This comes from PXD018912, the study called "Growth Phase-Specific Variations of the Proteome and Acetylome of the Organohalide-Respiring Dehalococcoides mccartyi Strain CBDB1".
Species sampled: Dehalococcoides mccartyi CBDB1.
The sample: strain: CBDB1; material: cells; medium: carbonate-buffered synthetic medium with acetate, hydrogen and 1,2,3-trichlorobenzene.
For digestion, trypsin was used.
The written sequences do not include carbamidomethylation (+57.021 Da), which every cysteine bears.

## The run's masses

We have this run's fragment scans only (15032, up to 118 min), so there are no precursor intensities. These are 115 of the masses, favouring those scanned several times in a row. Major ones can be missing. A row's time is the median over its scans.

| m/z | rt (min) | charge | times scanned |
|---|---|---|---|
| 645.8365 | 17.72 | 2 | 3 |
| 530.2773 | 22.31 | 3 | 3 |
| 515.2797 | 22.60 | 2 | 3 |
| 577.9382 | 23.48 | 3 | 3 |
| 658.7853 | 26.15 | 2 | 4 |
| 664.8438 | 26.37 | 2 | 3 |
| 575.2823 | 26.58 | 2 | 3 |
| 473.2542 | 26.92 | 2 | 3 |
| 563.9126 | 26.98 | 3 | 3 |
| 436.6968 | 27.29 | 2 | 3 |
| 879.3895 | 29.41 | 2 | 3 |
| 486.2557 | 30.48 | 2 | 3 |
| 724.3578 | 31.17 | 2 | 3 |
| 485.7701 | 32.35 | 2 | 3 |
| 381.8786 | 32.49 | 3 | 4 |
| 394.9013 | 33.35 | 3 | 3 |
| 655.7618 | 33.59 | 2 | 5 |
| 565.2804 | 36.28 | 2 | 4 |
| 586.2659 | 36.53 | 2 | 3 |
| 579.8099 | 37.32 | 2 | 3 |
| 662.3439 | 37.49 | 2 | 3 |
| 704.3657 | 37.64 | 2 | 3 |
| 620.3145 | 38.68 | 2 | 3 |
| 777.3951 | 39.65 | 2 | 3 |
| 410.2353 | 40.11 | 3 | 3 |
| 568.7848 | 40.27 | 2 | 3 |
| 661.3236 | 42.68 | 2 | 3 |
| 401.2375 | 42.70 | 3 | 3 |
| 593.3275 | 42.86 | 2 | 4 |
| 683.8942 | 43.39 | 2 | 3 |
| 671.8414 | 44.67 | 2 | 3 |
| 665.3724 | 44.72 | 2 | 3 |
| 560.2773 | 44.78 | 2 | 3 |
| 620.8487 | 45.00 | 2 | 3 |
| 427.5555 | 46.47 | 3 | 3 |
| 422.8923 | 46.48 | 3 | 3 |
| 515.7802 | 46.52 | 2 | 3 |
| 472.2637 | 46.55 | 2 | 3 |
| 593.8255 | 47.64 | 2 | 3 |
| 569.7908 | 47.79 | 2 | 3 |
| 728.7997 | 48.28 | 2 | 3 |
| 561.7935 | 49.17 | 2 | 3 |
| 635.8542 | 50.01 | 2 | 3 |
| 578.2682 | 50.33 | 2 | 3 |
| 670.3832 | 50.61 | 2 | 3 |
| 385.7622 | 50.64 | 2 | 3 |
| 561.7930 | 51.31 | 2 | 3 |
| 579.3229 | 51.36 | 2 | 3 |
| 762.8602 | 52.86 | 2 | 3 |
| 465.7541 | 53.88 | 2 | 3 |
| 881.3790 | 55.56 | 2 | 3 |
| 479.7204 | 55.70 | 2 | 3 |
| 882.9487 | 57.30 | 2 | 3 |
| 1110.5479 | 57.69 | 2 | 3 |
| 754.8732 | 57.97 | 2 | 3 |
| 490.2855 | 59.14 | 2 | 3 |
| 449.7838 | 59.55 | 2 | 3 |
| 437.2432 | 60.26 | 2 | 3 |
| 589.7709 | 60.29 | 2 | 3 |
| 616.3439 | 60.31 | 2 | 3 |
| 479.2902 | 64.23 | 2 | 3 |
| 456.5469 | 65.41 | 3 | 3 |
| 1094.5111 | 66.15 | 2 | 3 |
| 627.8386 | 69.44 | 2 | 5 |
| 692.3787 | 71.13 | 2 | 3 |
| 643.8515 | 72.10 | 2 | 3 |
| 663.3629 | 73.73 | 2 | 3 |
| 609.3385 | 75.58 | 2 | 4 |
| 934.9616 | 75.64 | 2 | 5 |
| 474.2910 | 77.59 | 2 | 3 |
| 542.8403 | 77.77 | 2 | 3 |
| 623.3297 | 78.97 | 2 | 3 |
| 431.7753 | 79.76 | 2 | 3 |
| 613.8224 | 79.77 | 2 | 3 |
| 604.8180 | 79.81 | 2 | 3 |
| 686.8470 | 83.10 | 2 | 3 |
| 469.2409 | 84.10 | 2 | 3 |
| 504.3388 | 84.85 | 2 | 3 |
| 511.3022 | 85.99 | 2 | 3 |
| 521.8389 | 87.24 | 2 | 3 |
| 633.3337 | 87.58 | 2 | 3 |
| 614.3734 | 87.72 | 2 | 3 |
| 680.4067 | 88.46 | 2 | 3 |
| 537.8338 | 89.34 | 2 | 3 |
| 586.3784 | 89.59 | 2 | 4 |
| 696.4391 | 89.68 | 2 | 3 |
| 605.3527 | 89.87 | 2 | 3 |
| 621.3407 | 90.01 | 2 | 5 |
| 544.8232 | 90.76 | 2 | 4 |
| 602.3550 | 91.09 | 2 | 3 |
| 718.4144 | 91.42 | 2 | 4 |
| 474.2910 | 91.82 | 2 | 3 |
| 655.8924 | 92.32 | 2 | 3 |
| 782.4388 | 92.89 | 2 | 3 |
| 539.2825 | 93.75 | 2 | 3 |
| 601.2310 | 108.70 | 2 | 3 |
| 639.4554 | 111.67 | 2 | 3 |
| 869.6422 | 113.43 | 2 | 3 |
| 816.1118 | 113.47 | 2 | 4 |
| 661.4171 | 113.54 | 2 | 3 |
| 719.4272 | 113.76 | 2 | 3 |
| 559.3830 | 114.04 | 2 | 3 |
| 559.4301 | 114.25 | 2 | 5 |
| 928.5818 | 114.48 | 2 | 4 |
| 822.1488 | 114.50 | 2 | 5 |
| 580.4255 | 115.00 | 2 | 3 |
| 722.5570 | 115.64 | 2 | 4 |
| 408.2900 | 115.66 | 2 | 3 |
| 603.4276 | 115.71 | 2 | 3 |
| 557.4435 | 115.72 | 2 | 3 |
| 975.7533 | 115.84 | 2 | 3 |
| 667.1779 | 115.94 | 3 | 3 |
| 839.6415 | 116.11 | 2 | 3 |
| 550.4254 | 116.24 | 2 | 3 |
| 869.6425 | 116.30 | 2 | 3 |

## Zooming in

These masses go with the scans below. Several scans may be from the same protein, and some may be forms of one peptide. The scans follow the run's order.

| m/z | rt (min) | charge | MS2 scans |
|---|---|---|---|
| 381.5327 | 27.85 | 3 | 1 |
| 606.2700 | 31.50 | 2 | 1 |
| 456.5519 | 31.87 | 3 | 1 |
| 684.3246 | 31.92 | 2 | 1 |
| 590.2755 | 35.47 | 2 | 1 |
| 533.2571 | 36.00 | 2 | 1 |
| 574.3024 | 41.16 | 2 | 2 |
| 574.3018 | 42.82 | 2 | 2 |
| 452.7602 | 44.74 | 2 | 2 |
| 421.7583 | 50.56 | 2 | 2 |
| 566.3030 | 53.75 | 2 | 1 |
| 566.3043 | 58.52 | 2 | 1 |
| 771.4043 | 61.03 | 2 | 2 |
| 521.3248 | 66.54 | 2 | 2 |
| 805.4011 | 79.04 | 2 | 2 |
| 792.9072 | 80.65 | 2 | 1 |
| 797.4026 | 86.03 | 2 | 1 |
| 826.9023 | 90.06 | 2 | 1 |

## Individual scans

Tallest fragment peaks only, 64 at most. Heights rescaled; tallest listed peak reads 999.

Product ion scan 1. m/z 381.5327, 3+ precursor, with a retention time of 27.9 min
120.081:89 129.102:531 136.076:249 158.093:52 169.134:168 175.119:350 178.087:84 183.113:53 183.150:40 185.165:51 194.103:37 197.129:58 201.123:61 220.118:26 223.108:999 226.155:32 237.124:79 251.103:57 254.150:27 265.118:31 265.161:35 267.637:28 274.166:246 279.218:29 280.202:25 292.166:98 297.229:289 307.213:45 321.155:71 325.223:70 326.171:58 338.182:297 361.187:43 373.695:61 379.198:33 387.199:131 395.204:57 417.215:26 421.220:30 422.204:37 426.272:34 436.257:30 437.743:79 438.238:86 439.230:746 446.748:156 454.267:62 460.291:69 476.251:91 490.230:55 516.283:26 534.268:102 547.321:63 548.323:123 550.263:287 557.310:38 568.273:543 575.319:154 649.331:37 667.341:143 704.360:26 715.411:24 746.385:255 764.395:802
Annotation:
  223.11 a2
  764.40 y6
  439.23 y3
  568.27 y4
  175.12 y1
  338.18 y2
  550.26 y4-H2O
  746.39 y6-H2O
  136.08 immonium Y
  169.13 PV-CO internal
  446.75 y7²⁺
  575.32 b5
  667.34 y5
  292.17 YK internal
  476.25 b4
  438.24 y7-NH3²⁺
  237.12 TY-CO internal
  437.74 y7-H2O²⁺
  321.16 y2-NH3
  325.22 KPV internal
  547.32 a5
  454.27 KPVE internal
  373.70 y6-H2O²⁺
  326.17 PVE internal
  197.13 PV internal
  251.10 b2
  158.09 y1-NH3
  361.19 b3-H2O
  557.31 b5-H2O
  649.33 y5-H2O
  422.20 y3-NH3
  379.20 b3
  226.16 KP internal
  265.12 TY internal
  421.22 y3-H2O
  220.12 y3²⁺
  704.36 b6
Best match: SYKPVETYR
Probability: 0.99
From: Pyruvic-ferredoxin oxidoreductase, alpha subunit (porA, A0A916P4A3)

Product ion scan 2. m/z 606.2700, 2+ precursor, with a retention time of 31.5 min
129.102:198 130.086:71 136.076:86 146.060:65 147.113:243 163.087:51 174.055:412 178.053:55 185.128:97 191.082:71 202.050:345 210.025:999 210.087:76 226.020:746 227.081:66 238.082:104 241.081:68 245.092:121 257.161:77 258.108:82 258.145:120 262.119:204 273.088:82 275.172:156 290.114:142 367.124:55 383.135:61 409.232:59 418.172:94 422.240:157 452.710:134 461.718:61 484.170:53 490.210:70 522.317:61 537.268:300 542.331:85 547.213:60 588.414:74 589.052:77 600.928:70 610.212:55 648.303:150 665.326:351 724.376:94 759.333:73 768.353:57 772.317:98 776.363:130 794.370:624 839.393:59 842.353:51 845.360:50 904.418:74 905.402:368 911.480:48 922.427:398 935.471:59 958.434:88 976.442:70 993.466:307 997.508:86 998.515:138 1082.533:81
Annotation:
  794.37 y6
  922.43 y7
  905.40 y7-NH3
  665.33 y5
  993.47 y8
  537.27 y4
  147.11 y1
  262.12 a2
  129.10 y1-H2O
  422.24 y3
  275.17 y2
  648.30 y5-NH3
  290.11 b2
  452.71 y7-H2O²⁺
  776.36 y6-H2O
  258.15 y2-NH3
  418.17 b3
  258.11 QE internal
  257.16 y2-H2O
  904.42 y7-H2O
  191.08 a1
  130.09 y1-NH3
  976.44 y8-NH3
  461.72 y7²⁺
  547.21 b4
Best match: W(diox)AQEQDFQK
Probability: 0.90
From: Pyruvic-ferredoxin oxidoreductase, alpha subunit (porA, A0A916P4A3)

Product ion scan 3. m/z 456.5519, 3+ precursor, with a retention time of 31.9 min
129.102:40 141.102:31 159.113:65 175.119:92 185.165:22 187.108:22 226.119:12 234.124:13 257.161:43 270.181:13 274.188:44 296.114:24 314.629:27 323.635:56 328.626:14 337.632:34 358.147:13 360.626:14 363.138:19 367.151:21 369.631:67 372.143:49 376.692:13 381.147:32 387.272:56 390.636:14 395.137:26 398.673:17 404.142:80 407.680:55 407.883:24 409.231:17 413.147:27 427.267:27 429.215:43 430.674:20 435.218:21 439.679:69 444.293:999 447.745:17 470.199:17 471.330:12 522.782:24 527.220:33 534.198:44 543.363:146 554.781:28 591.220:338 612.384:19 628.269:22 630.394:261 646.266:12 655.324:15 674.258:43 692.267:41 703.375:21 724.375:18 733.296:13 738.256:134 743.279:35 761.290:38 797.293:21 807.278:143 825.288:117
Annotation:
  444.29 y4
  591.22 b5
  630.39 y6
  543.36 y5
  807.28 b7-H2O
  738.26 b6
  825.29 b7
  175.12 y1
  404.14 b7-H2O²⁺
  369.63 b6²⁺
  159.11 SV-CO internal
  387.27 y3
  534.20 b4
  274.19 y2
  674.26 b6-CH4SO
  257.16 y2-NH3
  761.29 b7-CH4SO
  527.22 b5-CH4SO
  413.15 b7²⁺
  427.27 y4-NH3
  296.11 b5²⁺
  187.11 SV internal
  435.22 prec-CH4SO³⁺
  797.29 a7
  612.38 y6-H2O
  470.20 b4-CH4SO
  360.63 b6-H2O²⁺
  270.18 VGL internal
Best match: M(ox)RDDGM(ox)SVGLVR
Probability: 0.99
From: Pyruvic-ferredoxin oxidoreductase, alpha subunit (porA, A0A916P4A3)

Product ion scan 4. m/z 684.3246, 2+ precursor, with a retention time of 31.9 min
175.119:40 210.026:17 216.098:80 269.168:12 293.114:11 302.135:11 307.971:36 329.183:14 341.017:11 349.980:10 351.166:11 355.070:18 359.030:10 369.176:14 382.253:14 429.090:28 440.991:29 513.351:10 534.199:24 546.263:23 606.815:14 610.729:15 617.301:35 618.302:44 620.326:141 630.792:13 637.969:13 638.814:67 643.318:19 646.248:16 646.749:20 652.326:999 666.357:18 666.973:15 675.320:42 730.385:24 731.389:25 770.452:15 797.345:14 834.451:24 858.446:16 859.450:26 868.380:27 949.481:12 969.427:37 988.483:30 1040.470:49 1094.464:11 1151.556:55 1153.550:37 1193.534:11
Annotation:
  652.33 prec-CH4SO²⁺
  675.32 prec-H2O²⁺
  175.12 y1
  834.45 y8
  534.20 b4
  770.45 y8-CH4SO
  949.48 y9
  1094.46 b10
  1193.53 b11
Best match: M(ox)RDDGM(ox)SVGLVR
Probability: 0.90
From: Pyruvic-ferredoxin oxidoreductase, alpha subunit (porA, A0A916P4A3)

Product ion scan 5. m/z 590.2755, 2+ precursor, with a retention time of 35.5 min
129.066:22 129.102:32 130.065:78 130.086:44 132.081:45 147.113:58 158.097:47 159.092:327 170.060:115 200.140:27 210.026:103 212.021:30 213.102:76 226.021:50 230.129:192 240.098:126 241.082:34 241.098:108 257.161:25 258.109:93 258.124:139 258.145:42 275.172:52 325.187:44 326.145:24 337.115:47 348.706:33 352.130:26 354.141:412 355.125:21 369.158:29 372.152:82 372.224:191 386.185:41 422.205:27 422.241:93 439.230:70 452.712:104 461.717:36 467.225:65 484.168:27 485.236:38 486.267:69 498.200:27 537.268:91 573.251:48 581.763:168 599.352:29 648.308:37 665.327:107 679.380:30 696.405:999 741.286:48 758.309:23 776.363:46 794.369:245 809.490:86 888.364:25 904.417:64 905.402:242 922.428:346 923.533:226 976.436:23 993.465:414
Relative to scan 2, the neutral mass is about 31.99 Da lighter. Recurring here: scan 2's y2, y3, y4, y5, y6, y7, y7²⁺ and y8. Shifted by that mass: scan 2's b2 to 258.12, b3 to 386.19.
Annotation:
  993.47 y8
  922.43 y7
  159.09 immonium W
  794.37 y6
  905.40 y7-NH3
  230.13 a2
  581.76 prec-NH3²⁺
  258.12 b2
  665.33 y5
  452.71 y7-H2O²⁺
  422.24 y3
  537.27 y4
  904.42 y7-H2O
  147.11 y1
  275.17 y2
  741.29 b6-NH3
  776.36 y6-H2O
  130.09 y1-NH3
  258.15 y2-NH3
  386.19 b3
  461.72 y7²⁺
  129.10 y1-H2O
  369.16 b3-NH3
  498.20 b4-NH3
  257.16 y2-H2O
  758.31 b6
  976.44 y8-NH3
Best match: WAQEQDFQK
Probability: 0.99
From: Pyruvic-ferredoxin oxidoreductase, alpha subunit (porA, A0A916P4A3)
Probably mixed in: EQNLPLNPQK/2 at m/z 590.82, with b2 258.11, b3 372.15, y3 372.22, b4 485.24, y4 486.27, y5 599.35, y6 696.41, y7 809.49, y8 923.53

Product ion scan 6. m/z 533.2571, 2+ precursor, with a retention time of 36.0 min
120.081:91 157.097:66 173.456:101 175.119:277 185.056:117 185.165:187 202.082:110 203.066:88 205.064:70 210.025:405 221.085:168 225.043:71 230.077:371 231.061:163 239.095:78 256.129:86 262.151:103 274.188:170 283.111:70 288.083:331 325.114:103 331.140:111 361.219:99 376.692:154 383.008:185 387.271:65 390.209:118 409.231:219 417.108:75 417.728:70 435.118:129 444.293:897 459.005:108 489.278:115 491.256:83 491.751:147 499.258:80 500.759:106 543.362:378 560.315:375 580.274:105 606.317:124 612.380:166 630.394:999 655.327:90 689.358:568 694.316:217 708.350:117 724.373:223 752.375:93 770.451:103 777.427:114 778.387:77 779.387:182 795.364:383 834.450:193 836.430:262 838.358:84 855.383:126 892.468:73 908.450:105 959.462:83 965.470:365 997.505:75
Annotation:
  630.39 y6
  444.29 y4
  543.36 y5
  288.08 b3
  175.12 y1
  834.45 y8
  274.19 y2
  612.38 y6-H2O
  231.06 b2
  435.12 b4
  777.43 y7
  500.76 prec-CH4SO²⁺
  770.45 y8-CH4SO
  203.07 a2
  417.11 b4-H2O
  417.73 y8²⁺
  387.27 y3
Best match: DDGM(ox)SVGLVR at M+1
Probability: 0.99
From: Pyruvic-ferredoxin oxidoreductase, alpha subunit (porA, A0A916P4A3)

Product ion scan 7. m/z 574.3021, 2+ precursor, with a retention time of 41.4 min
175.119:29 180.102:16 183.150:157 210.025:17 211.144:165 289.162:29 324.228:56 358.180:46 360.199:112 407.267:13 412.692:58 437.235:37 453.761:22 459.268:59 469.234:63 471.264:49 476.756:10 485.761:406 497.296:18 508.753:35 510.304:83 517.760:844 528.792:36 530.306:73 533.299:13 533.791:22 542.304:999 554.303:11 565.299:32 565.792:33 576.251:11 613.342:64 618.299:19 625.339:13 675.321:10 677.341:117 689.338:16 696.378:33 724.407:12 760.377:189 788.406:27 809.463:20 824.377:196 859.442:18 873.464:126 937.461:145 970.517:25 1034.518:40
Annotation:
  542.30 prec-CH4SO²⁺
  517.76 y9²⁺
  485.76 y9-CH4SO²⁺
  824.38 y7
  760.38 y7-CH4SO
  211.14 b2
  183.15 a2
  937.46 y8
  873.46 y8-CH4SO
  677.34 y6
  360.20 y3
  530.31 y5
  613.34 y6-CH4SO
  469.23 y8²⁺
  459.27 y4
  412.69 y7²⁺
  324.23 b3
  471.26 b4
  358.18 PIM(ox) internal
  1034.52 y9
  437.24 y8-CH4SO²⁺
  565.79 prec-NH3²⁺
  565.30 prec-H2O²⁺
  289.16 y2
  175.12 y1
  788.41 b7
  970.52 y9-CH4SO
  618.30 b5
  859.44 b8
  689.34 b6
  407.27 b4-CH4SO
  625.34 b6-CH4SO
  724.41 b7-CH4SO
  576.25 PIM(ox)M(ox)A internal
  554.30 b5-CH4SO
  675.32 PIM(ox)M(ox)AV internal
Best match: LPIM(ox)M(ox)AVANR
Probability: 0.99
From: Pyruvic-ferredoxin oxidoreductase, alpha subunit (porA, A0A916P4A3)

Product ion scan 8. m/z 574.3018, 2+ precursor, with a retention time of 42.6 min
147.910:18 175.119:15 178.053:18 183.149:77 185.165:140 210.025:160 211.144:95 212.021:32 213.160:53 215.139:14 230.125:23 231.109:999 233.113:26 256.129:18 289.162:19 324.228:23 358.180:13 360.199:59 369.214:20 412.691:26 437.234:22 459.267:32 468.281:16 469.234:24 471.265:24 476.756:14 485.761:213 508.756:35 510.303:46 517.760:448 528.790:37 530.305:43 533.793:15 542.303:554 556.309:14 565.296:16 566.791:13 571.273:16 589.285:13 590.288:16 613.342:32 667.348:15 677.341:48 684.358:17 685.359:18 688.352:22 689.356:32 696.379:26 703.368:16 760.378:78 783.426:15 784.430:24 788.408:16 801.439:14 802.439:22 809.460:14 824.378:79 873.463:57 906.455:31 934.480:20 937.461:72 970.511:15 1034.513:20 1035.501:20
Same precursor as scan 7. The peaks in common include that scan's y5, y6, y7, y7²⁺, y8, y8²⁺, y9 and y9²⁺.
Annotation:
  542.30 prec-CH4SO²⁺
  517.76 y9²⁺
  485.76 y9-CH4SO²⁺
  211.14 b2
  824.38 y7
  760.38 y7-CH4SO
  183.15 a2
  937.46 y8
  360.20 y3
  873.46 y8-CH4SO
  677.34 y6
  530.31 y5
  613.34 y6-CH4SO
  459.27 y4
  412.69 y7²⁺
  471.27 b4
  469.23 y8²⁺
  324.23 b3
  437.23 y8-CH4SO²⁺
  1034.51 y9
  289.16 y2
  565.30 prec-H2O²⁺
  788.41 b7
  175.12 y1
  970.51 y9-CH4SO
  358.18 PIM(ox) internal
Best match: LPIM(ox)M(ox)AVANR
Probability: 0.99
From: Pyruvic-ferredoxin oxidoreductase, alpha subunit (porA, A0A916P4A3)

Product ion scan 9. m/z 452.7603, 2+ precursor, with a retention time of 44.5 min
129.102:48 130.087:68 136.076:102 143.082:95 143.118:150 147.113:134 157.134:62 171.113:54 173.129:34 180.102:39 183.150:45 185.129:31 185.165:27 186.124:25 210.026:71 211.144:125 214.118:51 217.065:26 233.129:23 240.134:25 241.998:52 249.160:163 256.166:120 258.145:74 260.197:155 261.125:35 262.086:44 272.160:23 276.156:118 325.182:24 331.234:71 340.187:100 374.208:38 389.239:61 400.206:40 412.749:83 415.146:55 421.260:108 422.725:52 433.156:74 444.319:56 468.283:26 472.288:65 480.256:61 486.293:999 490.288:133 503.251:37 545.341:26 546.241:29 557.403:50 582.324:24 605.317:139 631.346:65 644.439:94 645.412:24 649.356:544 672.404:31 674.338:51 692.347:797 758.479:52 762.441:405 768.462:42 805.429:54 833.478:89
Annotation:
  486.29 y4
  649.36 y5
  762.44 y6
  147.11 y1
  211.14 PL internal
  256.17 b3
  276.16 y2
  136.08 immonium Y
  340.19 PLE internal
  143.08 b2
  833.48 y7
  258.15 y2-H2O
  130.09 y1-NH3
  631.35 y5-H2O
  157.13 AL-CO internal
  389.24 y3
  129.10 y1-H2O
  183.15 PL-CO internal
  374.21 LYP internal
  503.25 YPLE internal
  261.13 YP internal
  185.13 AL internal
  468.28 y4-H2O
  325.18 y5²⁺
  233.13 YP-CO internal
Best match: AALYPLEK
Probability: 0.99
From: Pyruvic-ferredoxin oxidoreductase, alpha subunit (porA, A0A916P4A3)
Probably mixed in: M(ox)NSILAIK/2 at m/z 453.26, with y2 260.20, b2 262.09, y3 331.23, y4 444.32, y5 557.40, y6 644.44, y7 758.48

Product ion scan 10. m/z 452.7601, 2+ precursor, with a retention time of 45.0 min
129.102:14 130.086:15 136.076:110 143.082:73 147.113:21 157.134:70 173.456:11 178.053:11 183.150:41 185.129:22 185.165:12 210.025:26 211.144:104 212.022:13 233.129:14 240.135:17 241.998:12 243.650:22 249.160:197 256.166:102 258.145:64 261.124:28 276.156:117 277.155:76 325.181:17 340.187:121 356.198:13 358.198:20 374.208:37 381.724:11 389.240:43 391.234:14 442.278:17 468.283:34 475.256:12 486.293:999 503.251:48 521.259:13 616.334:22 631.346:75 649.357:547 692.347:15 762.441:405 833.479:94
Same precursor as scan 9. The peaks in common include that scan's y1, y2, y3, y4, y5, y5²⁺, y6 and y7.
Annotation:
  486.29 y4
  649.36 y5
  762.44 y6
  249.16 LY-CO internal
  340.19 PLE internal
  276.16 y2
  136.08 immonium Y
  211.14 PL internal
  256.17 b3
  833.48 y7
  277.16 LY internal
  631.35 y5-H2O
  143.08 b2
  157.13 AL-CO internal
  258.15 y2-H2O
  503.25 YPLE internal
  389.24 y3
  183.15 PL-CO internal
  374.21 LYP internal
  468.28 y4-H2O
  261.12 YP internal
  185.13 AL internal
  243.65 y4²⁺
  147.11 y1
  325.18 y5²⁺
  130.09 y1-NH3
  129.10 y1-H2O
  233.13 YP-CO internal
  381.72 y6²⁺
Best match: AALYPLEK
Probability: 0.99
From: Pyruvic-ferredoxin oxidoreductase, alpha subunit (porA, A0A916P4A3)

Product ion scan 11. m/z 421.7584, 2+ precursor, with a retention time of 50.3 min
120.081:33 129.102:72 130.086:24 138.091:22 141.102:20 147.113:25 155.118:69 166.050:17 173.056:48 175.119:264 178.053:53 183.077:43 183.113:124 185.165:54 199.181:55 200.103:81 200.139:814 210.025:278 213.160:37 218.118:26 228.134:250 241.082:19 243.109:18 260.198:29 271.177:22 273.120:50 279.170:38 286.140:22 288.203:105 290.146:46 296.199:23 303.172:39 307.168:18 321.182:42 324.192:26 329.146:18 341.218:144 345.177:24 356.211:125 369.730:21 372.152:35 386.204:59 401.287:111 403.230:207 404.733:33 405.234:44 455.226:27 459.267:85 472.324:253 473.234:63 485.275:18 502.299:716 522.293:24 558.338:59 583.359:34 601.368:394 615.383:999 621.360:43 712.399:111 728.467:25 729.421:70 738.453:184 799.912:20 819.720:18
Annotation:
  615.38 y5
  200.14 a2
  502.30 y4
  175.12 y1
  228.13 b2
  403.23 y3
  341.22 b3
  386.20 y3-NH3
  185.17 IV-CO internal
  273.12 y2-NH3
  290.15 y2
  213.16 IV internal
  324.19 b3-NH3
  728.47 y6
  485.28 y4-NH3
Best match: NLIVLDR
Probability: 0.99
From: Pyruvic-ferredoxin oxidoreductase, alpha subunit (porA, A0A916P4A3)

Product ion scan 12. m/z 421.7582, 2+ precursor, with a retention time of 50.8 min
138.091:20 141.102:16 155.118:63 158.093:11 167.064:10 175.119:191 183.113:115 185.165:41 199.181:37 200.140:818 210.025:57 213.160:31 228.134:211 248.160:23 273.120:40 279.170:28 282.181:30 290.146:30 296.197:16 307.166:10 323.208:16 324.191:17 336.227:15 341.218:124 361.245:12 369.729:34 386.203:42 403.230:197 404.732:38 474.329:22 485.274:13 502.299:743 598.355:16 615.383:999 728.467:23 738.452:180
The same precursor as scan 11. The peaks in common include that scan's b2, b3, y1, y2, y3, y4, y5 and y6.
Annotation:
  615.38 y5
  200.14 a2
  502.30 y4
  228.13 b2
  403.23 y3
  175.12 y1
  341.22 b3
  386.20 y3-NH3
  185.17 IV-CO internal
  273.12 y2-NH3
  213.16 IV internal
  290.15 y2
  728.47 y6
  324.19 b3-NH3
  598.36 y5-NH3
  323.21 b3-H2O
  485.27 y4-NH3
  158.09 y1-NH3
Best match: NLIVLDR
Probability: 0.99
From: Pyruvic-ferredoxin oxidoreductase, alpha subunit (porA, A0A916P4A3)

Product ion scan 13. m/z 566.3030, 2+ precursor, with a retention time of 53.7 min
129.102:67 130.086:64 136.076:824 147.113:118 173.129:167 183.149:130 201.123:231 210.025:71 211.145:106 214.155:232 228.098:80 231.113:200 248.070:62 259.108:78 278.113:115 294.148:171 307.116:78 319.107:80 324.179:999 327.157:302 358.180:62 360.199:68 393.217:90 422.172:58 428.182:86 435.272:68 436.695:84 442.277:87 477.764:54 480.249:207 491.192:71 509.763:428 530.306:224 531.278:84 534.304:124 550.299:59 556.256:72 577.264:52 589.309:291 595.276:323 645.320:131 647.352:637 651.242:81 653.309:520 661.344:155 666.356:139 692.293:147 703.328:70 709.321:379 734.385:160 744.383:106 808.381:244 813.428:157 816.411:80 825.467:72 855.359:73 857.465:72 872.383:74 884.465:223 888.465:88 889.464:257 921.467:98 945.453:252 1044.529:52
Against scan 8, this peptide measures about 16.00 Da lighter. Shared peaks include that scan's b2, y3 and y5. Shifted by that mass, divided by the ion's charge: that scan's y6 to 661.34, y7 to 808.38, y8 to 921.47, y9²⁺ to 509.76.
Annotation:
  509.76 y9²⁺
  808.38 y7
  530.31 y5
  661.34 y6
  183.15 a2
  534.30 prec-CH4SO²⁺
  211.15 b2
  744.38 y7-CH4SO
  921.47 y8
  857.47 y8-CH4SO
  360.20 y3
  477.76 y9-CH4SO²⁺
Best match: LPIM(ox)MAVANR
Probability: 0.90
From: Pyruvic-ferredoxin oxidoreductase, alpha subunit (porA, A0A916P4A3)
Probably mixed in: SKTQEELEVPSFM(ox)R/3 at m/z 566.28, with y4 556.26, y5 653.31, b6 703.33, b7 816.41, b8 945.45, b9 1044.53

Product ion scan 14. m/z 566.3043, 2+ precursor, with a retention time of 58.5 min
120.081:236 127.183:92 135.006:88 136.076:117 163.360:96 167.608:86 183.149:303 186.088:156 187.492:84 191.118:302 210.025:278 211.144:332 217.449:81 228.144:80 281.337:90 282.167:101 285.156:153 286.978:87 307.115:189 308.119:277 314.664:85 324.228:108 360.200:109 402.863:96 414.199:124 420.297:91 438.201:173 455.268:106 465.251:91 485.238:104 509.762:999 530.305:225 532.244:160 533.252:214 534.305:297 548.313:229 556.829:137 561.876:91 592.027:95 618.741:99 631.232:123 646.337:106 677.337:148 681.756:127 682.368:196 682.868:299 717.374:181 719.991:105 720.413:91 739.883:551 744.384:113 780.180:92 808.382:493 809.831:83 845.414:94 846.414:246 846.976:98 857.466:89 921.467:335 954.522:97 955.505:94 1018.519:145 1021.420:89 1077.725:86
The same precursor as scan 13, but 5 min later. A modification may sit on another residue here, which would move the fragments between the two sites. Shared peaks include that scan's b2, y3, y5, y7, y8 and y9²⁺.
Annotation:
  509.76 y9²⁺
  808.38 y7
  921.47 y8
  211.14 b2
  183.15 a2
  534.31 prec-CH4SO²⁺
  530.31 y5
  285.16 VAN internal
  677.34 y6
  1018.52 y9
  744.38 y7-CH4SO
  360.20 y3
  324.23 b3
  455.27 b4
  954.52 y9-CH4SO
  857.47 y8-CH4SO
Best match: LPIMM(ox)AVANR
Probability: 0.99
From: Pyruvic-ferredoxin oxidoreductase, alpha subunit (porA, A0A916P4A3)

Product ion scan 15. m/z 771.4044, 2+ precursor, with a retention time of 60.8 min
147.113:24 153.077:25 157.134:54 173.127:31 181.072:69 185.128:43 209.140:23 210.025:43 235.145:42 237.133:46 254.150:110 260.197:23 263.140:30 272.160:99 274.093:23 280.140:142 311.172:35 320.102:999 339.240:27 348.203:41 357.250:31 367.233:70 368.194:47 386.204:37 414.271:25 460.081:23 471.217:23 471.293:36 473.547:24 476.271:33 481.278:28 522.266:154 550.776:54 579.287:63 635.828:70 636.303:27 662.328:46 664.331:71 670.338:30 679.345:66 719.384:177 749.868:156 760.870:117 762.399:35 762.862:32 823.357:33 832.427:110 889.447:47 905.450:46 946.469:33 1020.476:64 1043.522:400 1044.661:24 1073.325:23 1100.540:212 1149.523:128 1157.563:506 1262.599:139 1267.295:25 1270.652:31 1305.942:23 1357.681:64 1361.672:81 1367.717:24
Annotation:
  1157.56 y12
  1043.52 y10
  1100.54 y11
  522.27 y10²⁺
  832.43 y7
  254.15 b3-H2O
  272.16 b3
  635.83 y13²⁺
  367.23 b4-H2O
  679.35 y14²⁺
  1357.68 y14
  579.29 y12²⁺
  550.78 y11²⁺
  157.13 a2
  889.45 y8
  185.13 b2
  311.17 GGPV internal
  762.40 prec-H2O²⁺
  476.27 y4
  946.47 y9
  1270.65 y13
  670.34 y14-H2O²⁺
  481.28 b6-H2O
  636.30 y5
  147.11 y1
  260.20 y2
Best match: ALSIGGPGGPVCSEIK
Probability: 0.99
From: Pyruvic-ferredoxin oxidoreductase, alpha subunit (porA, A0A916P4A3)

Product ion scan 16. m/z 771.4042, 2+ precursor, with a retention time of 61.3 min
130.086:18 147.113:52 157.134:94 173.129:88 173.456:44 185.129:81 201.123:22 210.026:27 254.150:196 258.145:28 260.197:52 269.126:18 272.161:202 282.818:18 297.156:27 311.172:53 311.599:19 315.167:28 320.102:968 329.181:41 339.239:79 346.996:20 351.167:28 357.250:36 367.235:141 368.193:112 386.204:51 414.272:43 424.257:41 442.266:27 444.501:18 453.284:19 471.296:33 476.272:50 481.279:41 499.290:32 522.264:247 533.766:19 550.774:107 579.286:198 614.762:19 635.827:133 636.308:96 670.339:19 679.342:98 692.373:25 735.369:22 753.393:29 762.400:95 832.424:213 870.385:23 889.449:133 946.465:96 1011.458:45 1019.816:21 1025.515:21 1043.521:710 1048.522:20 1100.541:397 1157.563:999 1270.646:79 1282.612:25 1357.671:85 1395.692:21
Same precursor as scan 15. The peaks in common include that scan's y11, y11²⁺, y12, y12²⁺, y13, y13²⁺, y14 and y14²⁺.
Annotation:
  1157.56 y12
  1043.52 y10
  1100.54 y11
  522.26 y10²⁺
  832.42 y7
  272.16 b3
  579.29 y12²⁺
  254.15 b3-H2O
  367.24 b4-H2O
  889.45 y8
  635.83 y13²⁺
  550.77 y11²⁺
  679.34 y14²⁺
  946.47 y9
  636.31 y5
  762.40 prec-H2O²⁺
  157.13 a2
  173.13 LS-CO internal
  1357.67 y14
  185.13 b2
  1270.65 y13
  311.17 GGPV internal
  260.20 y2
  147.11 y1
  476.27 y4
  414.27 a5
  424.26 b5-H2O
  481.28 b6-H2O
  471.30 a6
  499.29 b6
  258.15 SIG internal
  315.17 SIGG internal
  442.27 b5
  692.37 b9-H2O
  1282.61 b14
  201.12 LS internal
  735.37 y6
  1025.52 y10-H2O
  1395.69 b15
  1048.52 b12-H2O
  670.34 y14-H2O²⁺
  269.13 GGPG internal
  130.09 y1-NH3
Best match: ALSIGGPGGPVCSEIK
Probability: 0.99
From: Pyruvic-ferredoxin oxidoreductase, alpha subunit (porA, A0A916P4A3)

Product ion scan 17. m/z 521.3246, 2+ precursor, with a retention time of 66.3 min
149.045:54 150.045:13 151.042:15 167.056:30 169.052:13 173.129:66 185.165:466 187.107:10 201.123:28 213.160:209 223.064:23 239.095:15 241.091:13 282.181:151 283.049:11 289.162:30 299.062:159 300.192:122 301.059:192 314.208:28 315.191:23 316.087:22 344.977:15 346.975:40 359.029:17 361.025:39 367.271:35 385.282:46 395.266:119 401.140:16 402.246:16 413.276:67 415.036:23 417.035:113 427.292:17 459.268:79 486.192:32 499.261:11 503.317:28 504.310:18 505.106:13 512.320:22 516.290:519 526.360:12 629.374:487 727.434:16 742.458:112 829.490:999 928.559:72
Annotation:
  829.49 y9
  516.29 y6
  629.37 y7
  185.17 a2
  213.16 b2
  282.18 b3-H2O
  300.19 b3
  395.27 b4-H2O
  742.46 y8
  459.27 y5
  928.56 y10
  413.28 b4
  173.13 SI-CO internal
  385.28 a4
  289.16 y3
  201.12 SI internal
  314.21 SII internal
  315.19 y7²⁺
  512.32 prec-H2O²⁺
  402.25 y4
  526.36 b5
  499.26 y6-NH3
  187.11 VS internal
Best match: IVSIIGGLGGR
Probability: 0.99
From: Pyruvic-ferredoxin oxidoreductase, alpha subunit (porA, A0A916P4A3)

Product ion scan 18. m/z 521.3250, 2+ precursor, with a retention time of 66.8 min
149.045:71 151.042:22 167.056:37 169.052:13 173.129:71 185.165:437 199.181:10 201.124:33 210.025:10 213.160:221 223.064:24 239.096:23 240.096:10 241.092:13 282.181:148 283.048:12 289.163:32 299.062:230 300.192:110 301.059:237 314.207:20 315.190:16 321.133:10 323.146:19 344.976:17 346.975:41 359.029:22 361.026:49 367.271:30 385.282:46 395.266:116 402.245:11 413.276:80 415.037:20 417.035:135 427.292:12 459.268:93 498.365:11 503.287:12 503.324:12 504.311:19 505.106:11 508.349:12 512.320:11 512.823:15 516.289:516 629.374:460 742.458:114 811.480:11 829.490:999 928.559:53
The same precursor as scan 17. The peaks in common include that scan's y4, y5, y6, y7, y7²⁺, y8, y9 and y10.
Annotation:
  829.49 y9
  516.29 y6
  629.37 y7
  185.17 a2
  213.16 b2
  282.18 b3-H2O
  395.27 b4-H2O
  742.46 y8
  300.19 b3
  459.27 y5
  413.28 b4
  173.13 SI-CO internal
  928.56 y10
  385.28 a4
  201.12 SI internal
  289.16 y3
  314.21 SII internal
  315.19 y7²⁺
  508.35 b5-H2O
  811.48 y9-H2O
  512.32 prec-H2O²⁺
  402.25 y4
Best match: IVSIIGGLGGR
Probability: 0.99
From: Pyruvic-ferredoxin oxidoreductase, alpha subunit (porA, A0A916P4A3)

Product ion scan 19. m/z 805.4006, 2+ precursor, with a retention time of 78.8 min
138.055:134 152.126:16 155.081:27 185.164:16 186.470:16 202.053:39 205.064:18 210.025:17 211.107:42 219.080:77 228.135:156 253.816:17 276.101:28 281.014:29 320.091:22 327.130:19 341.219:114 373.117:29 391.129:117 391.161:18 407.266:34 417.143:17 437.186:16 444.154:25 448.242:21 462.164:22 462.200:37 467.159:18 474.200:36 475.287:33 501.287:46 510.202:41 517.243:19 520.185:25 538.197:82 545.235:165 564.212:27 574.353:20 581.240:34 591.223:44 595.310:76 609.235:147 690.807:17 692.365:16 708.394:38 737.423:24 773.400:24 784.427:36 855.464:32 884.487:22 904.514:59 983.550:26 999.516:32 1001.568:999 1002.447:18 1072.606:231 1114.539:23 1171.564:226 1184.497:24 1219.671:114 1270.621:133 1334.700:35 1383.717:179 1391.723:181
Annotation:
  1001.57 y9
  1072.61 y10
  1391.72 y13
  545.24 b6-CH4SO
  609.24 b6
  391.13 b4
  1219.67 y11
  538.20 b5
  219.08 b2
  595.31 y5
  904.51 y8
  501.29 y9²⁺
  591.22 b6-H2O
  510.20 a5
  708.39 y6
  474.20 b5-CH4SO
  1334.70 y12
  407.27 PPVI internal
  581.24 a6
  373.12 b4-H2O
  276.10 b3
  155.08 b2-CH4SO
  983.55 y9-H2O
  520.19 b5-H2O
  773.40 prec-CH4SO²⁺
  320.09 M(ox)GD internal
  448.24 y4
  327.13 b4-CH4SO
  467.16 M(ox)GDF internal
  205.06 M(ox)G internal
  391.16 GDFA internal
Best match: AM(ox)GDFAPPVIFTEAK
Probability: 0.99
From: Pyruvic-ferredoxin oxidoreductase, alpha subunit (porA, A0A916P4A3)
Probably mixed in: VQLVGDDFYVTNIK/2 at m/z 805.93, with b2 228.14, b3 341.22, y4 475.29, y5 574.35, y6 737.42, y7 884.49, y8 999.52, y9 1114.54, y10 1171.56, y12 1383.72

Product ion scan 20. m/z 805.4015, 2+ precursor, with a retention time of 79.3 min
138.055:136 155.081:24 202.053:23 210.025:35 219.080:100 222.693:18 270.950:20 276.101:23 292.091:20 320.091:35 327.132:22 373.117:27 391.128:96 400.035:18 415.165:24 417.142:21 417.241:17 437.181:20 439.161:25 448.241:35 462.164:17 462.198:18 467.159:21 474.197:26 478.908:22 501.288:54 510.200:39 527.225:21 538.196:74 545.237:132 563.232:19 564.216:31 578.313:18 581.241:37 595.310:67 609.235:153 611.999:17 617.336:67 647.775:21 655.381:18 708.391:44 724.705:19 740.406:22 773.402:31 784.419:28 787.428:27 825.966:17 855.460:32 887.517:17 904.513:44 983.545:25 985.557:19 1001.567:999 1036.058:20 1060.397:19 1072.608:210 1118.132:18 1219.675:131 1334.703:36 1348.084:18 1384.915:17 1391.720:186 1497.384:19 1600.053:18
Same precursor as scan 19. The peaks in common include scan 19's y6, y8, y9, y9²⁺, y10, y11, y12 and y13.
Annotation:
  1001.57 y9
  1072.61 y10
  1391.72 y13
  609.24 b6
  545.24 b6-CH4SO
  1219.68 y11
  219.08 b2
  391.13 b4
  538.20 b5
  595.31 y5
  501.29 y9²⁺
  708.39 y6
  904.51 y8
  510.20 a5
  581.24 a6
  1334.70 y12
  320.09 M(ox)GD internal
  448.24 y4
  773.40 prec-CH4SO²⁺
  373.12 b4-H2O
  474.20 b5-CH4SO
  155.08 b2-CH4SO
  276.10 b3
  327.13 b4-CH4SO
  467.16 M(ox)GDF internal
  655.38 PPVIFT internal
Best match: AM(ox)GDFAPPVIFTEAK
Probability: 0.99
From: Pyruvic-ferredoxin oxidoreductase, alpha subunit (porA, A0A916P4A3)

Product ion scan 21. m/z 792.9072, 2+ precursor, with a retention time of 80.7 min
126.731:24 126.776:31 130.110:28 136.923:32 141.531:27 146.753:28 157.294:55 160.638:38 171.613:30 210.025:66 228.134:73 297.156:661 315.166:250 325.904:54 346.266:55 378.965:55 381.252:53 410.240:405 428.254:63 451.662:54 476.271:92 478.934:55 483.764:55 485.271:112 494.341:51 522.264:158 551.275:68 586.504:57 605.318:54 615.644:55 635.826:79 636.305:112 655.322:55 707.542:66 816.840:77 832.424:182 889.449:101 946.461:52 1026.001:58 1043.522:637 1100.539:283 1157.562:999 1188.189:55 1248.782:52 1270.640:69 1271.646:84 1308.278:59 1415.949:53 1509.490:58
Compared with scan 15, the neutral mass is about 43.01 Da heavier. Shared peaks include that scan's y8, y9, y10, y10²⁺, y11, y12, y13 and y13²⁺. Shifted by that mass: scan 15's b2 to 228.13, b3 to 315.17.
Annotation:
  1157.56 y12
  297.16 b3-H2O
  1043.52 y10
  410.24 b4-H2O
  1100.54 y11
  315.17 b3
  832.42 y7
  522.26 y10²⁺
  485.27 b5
  636.31 y5
  889.45 y8
  476.27 y4
  1271.65 y13+i
  635.83 y13²⁺
  228.13 b2
  1270.64 y13
  428.25 b4
  946.46 y9
Best match: (carb)-ALSIGGPGGPVCSEIK
Probability: 0.90
From: Pyruvic-ferredoxin oxidoreductase, alpha subunit (porA, A0A916P4A3)

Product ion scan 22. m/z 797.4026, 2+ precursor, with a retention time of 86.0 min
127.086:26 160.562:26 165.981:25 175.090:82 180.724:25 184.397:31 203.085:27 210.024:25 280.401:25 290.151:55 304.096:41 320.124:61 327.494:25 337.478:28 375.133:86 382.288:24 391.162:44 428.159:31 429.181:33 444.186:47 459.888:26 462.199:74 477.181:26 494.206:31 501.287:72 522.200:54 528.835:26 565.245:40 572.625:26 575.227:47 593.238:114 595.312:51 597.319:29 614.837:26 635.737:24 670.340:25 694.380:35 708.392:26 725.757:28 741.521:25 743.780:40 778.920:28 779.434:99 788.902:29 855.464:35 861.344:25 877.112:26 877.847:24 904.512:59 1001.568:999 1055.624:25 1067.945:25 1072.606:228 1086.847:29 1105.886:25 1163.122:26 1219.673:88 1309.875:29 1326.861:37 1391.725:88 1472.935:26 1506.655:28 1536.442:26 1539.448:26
Against scan 19, this peptide measures about 16.00 Da lighter. The peaks in common include scan 19's y5, y6, y8, y9, y9²⁺, y10, y11 and y13. Shifted by that mass: scan 19's b2 to 203.09, b4 to 375.13, b5 to 522.20, b6 to 593.24.
Annotation:
  1001.57 y9
  1072.61 y10
  593.24 b6
  1219.67 y11
  1391.73 y13
  375.13 b4
  175.09 a2
  501.29 y9²⁺
  320.12 GDF internal
  904.51 y8
  522.20 b5
  595.31 y5
  575.23 b6-H2O
  391.16 GDFA internal
  304.10 MGD internal
  565.25 a6
  494.21 a5
  203.09 b2
  708.39 y6
Best match: AMGDFAPPVIFTEAK
Probability: 0.99
From: Pyruvic-ferredoxin oxidoreductase, alpha subunit (porA, A0A916P4A3)

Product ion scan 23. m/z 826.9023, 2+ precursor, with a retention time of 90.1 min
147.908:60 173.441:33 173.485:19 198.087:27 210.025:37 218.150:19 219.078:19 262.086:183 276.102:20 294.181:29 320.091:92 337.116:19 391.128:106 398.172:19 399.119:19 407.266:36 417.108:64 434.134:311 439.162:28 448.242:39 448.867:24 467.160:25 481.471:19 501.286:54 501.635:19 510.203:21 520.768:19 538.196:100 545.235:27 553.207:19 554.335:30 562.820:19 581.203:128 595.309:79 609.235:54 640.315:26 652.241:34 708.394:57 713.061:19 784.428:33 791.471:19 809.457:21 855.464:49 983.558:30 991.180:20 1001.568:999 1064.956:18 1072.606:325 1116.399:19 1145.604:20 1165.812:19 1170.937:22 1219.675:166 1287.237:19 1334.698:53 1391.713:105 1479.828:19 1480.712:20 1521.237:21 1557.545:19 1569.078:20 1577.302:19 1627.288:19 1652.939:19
Compared with scan 20, this peptide measures about 43.00 Da heavier. Recurring here: scan 20's y5, y6, y9, y9²⁺, y10, y11, y12 and y13. Shifted by that mass: that scan's b2 to 262.09, b4 to 434.13, b5 to 581.20, b6 to 652.24.
Annotation:
  1001.57 y9
  1072.61 y10
  434.13 b4
  262.09 b2
  1219.68 y11
  581.20 b5
  1391.71 y13
  320.09 M(ox)GD internal
  595.31 y5
  708.39 y6
  501.29 y9²⁺
  1334.70 y12
  448.24 y4
  407.27 PPVI internal
  652.24 b6
  983.56 y9-H2O
  554.34 PPVIF internal
  294.18 PPV internal
  198.09 b2-CH4SO
  467.16 M(ox)GDF internal
  553.21 a5
  218.15 y2
Best match: (carb)-AM(ox)GDFAPPVIFTEAK
Probability: 0.85
From: Pyruvic-ferredoxin oxidoreductase, alpha subunit (porA, A0A916P4A3)

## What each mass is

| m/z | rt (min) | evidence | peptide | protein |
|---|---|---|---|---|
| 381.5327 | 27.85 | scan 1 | SYKPVETYR | porA |
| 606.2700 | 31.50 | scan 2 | W(diox)AQEQDFQK | porA |
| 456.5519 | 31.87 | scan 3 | M(ox)RDDGM(ox)SVGLVR | porA |
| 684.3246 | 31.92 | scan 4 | M(ox)RDDGM(ox)SVGLVR | porA |
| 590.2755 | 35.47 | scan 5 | WAQEQDFQK | porA |
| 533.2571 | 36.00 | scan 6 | DDGM(ox)SVGLVR at M+1 | porA |
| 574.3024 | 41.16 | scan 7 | LPIM(ox)M(ox)AVANR | porA |
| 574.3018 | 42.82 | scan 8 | LPIM(ox)M(ox)AVANR | porA |
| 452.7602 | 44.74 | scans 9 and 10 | AALYPLEK | porA |
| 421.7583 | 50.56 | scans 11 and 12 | NLIVLDR | porA |
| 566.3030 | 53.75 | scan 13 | LPIM(ox)MAVANR | porA |
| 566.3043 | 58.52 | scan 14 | LPIMM(ox)AVANR | porA |
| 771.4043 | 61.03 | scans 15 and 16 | ALSIGGPGGPVCSEIK | porA |
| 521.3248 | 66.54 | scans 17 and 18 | IVSIIGGLGGR | porA |
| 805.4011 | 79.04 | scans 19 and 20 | AM(ox)GDFAPPVIFTEAK | porA |
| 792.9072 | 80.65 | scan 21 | (carb)-ALSIGGPGGPVCSEIK | porA |
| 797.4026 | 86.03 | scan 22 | AMGDFAPPVIFTEAK | porA |
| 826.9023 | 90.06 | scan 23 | (carb)-AM(ox)GDFAPPVIFTEAK | porA |

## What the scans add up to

- Scans 1, 2, 3, 4, 5, 6, 7, 8, 9, 10, 11, 12, 13, 14, 15, 16, 17, 18, 19, 20, 21, 22 and 23: 10 peptides of Pyruvic-ferredoxin oxidoreductase, alpha subunit (porA, A0A916P4A3). These scans cover residues 99-108, 206-229, 248-256, 281-292, 313-343 and 347-357 of its 390 residues.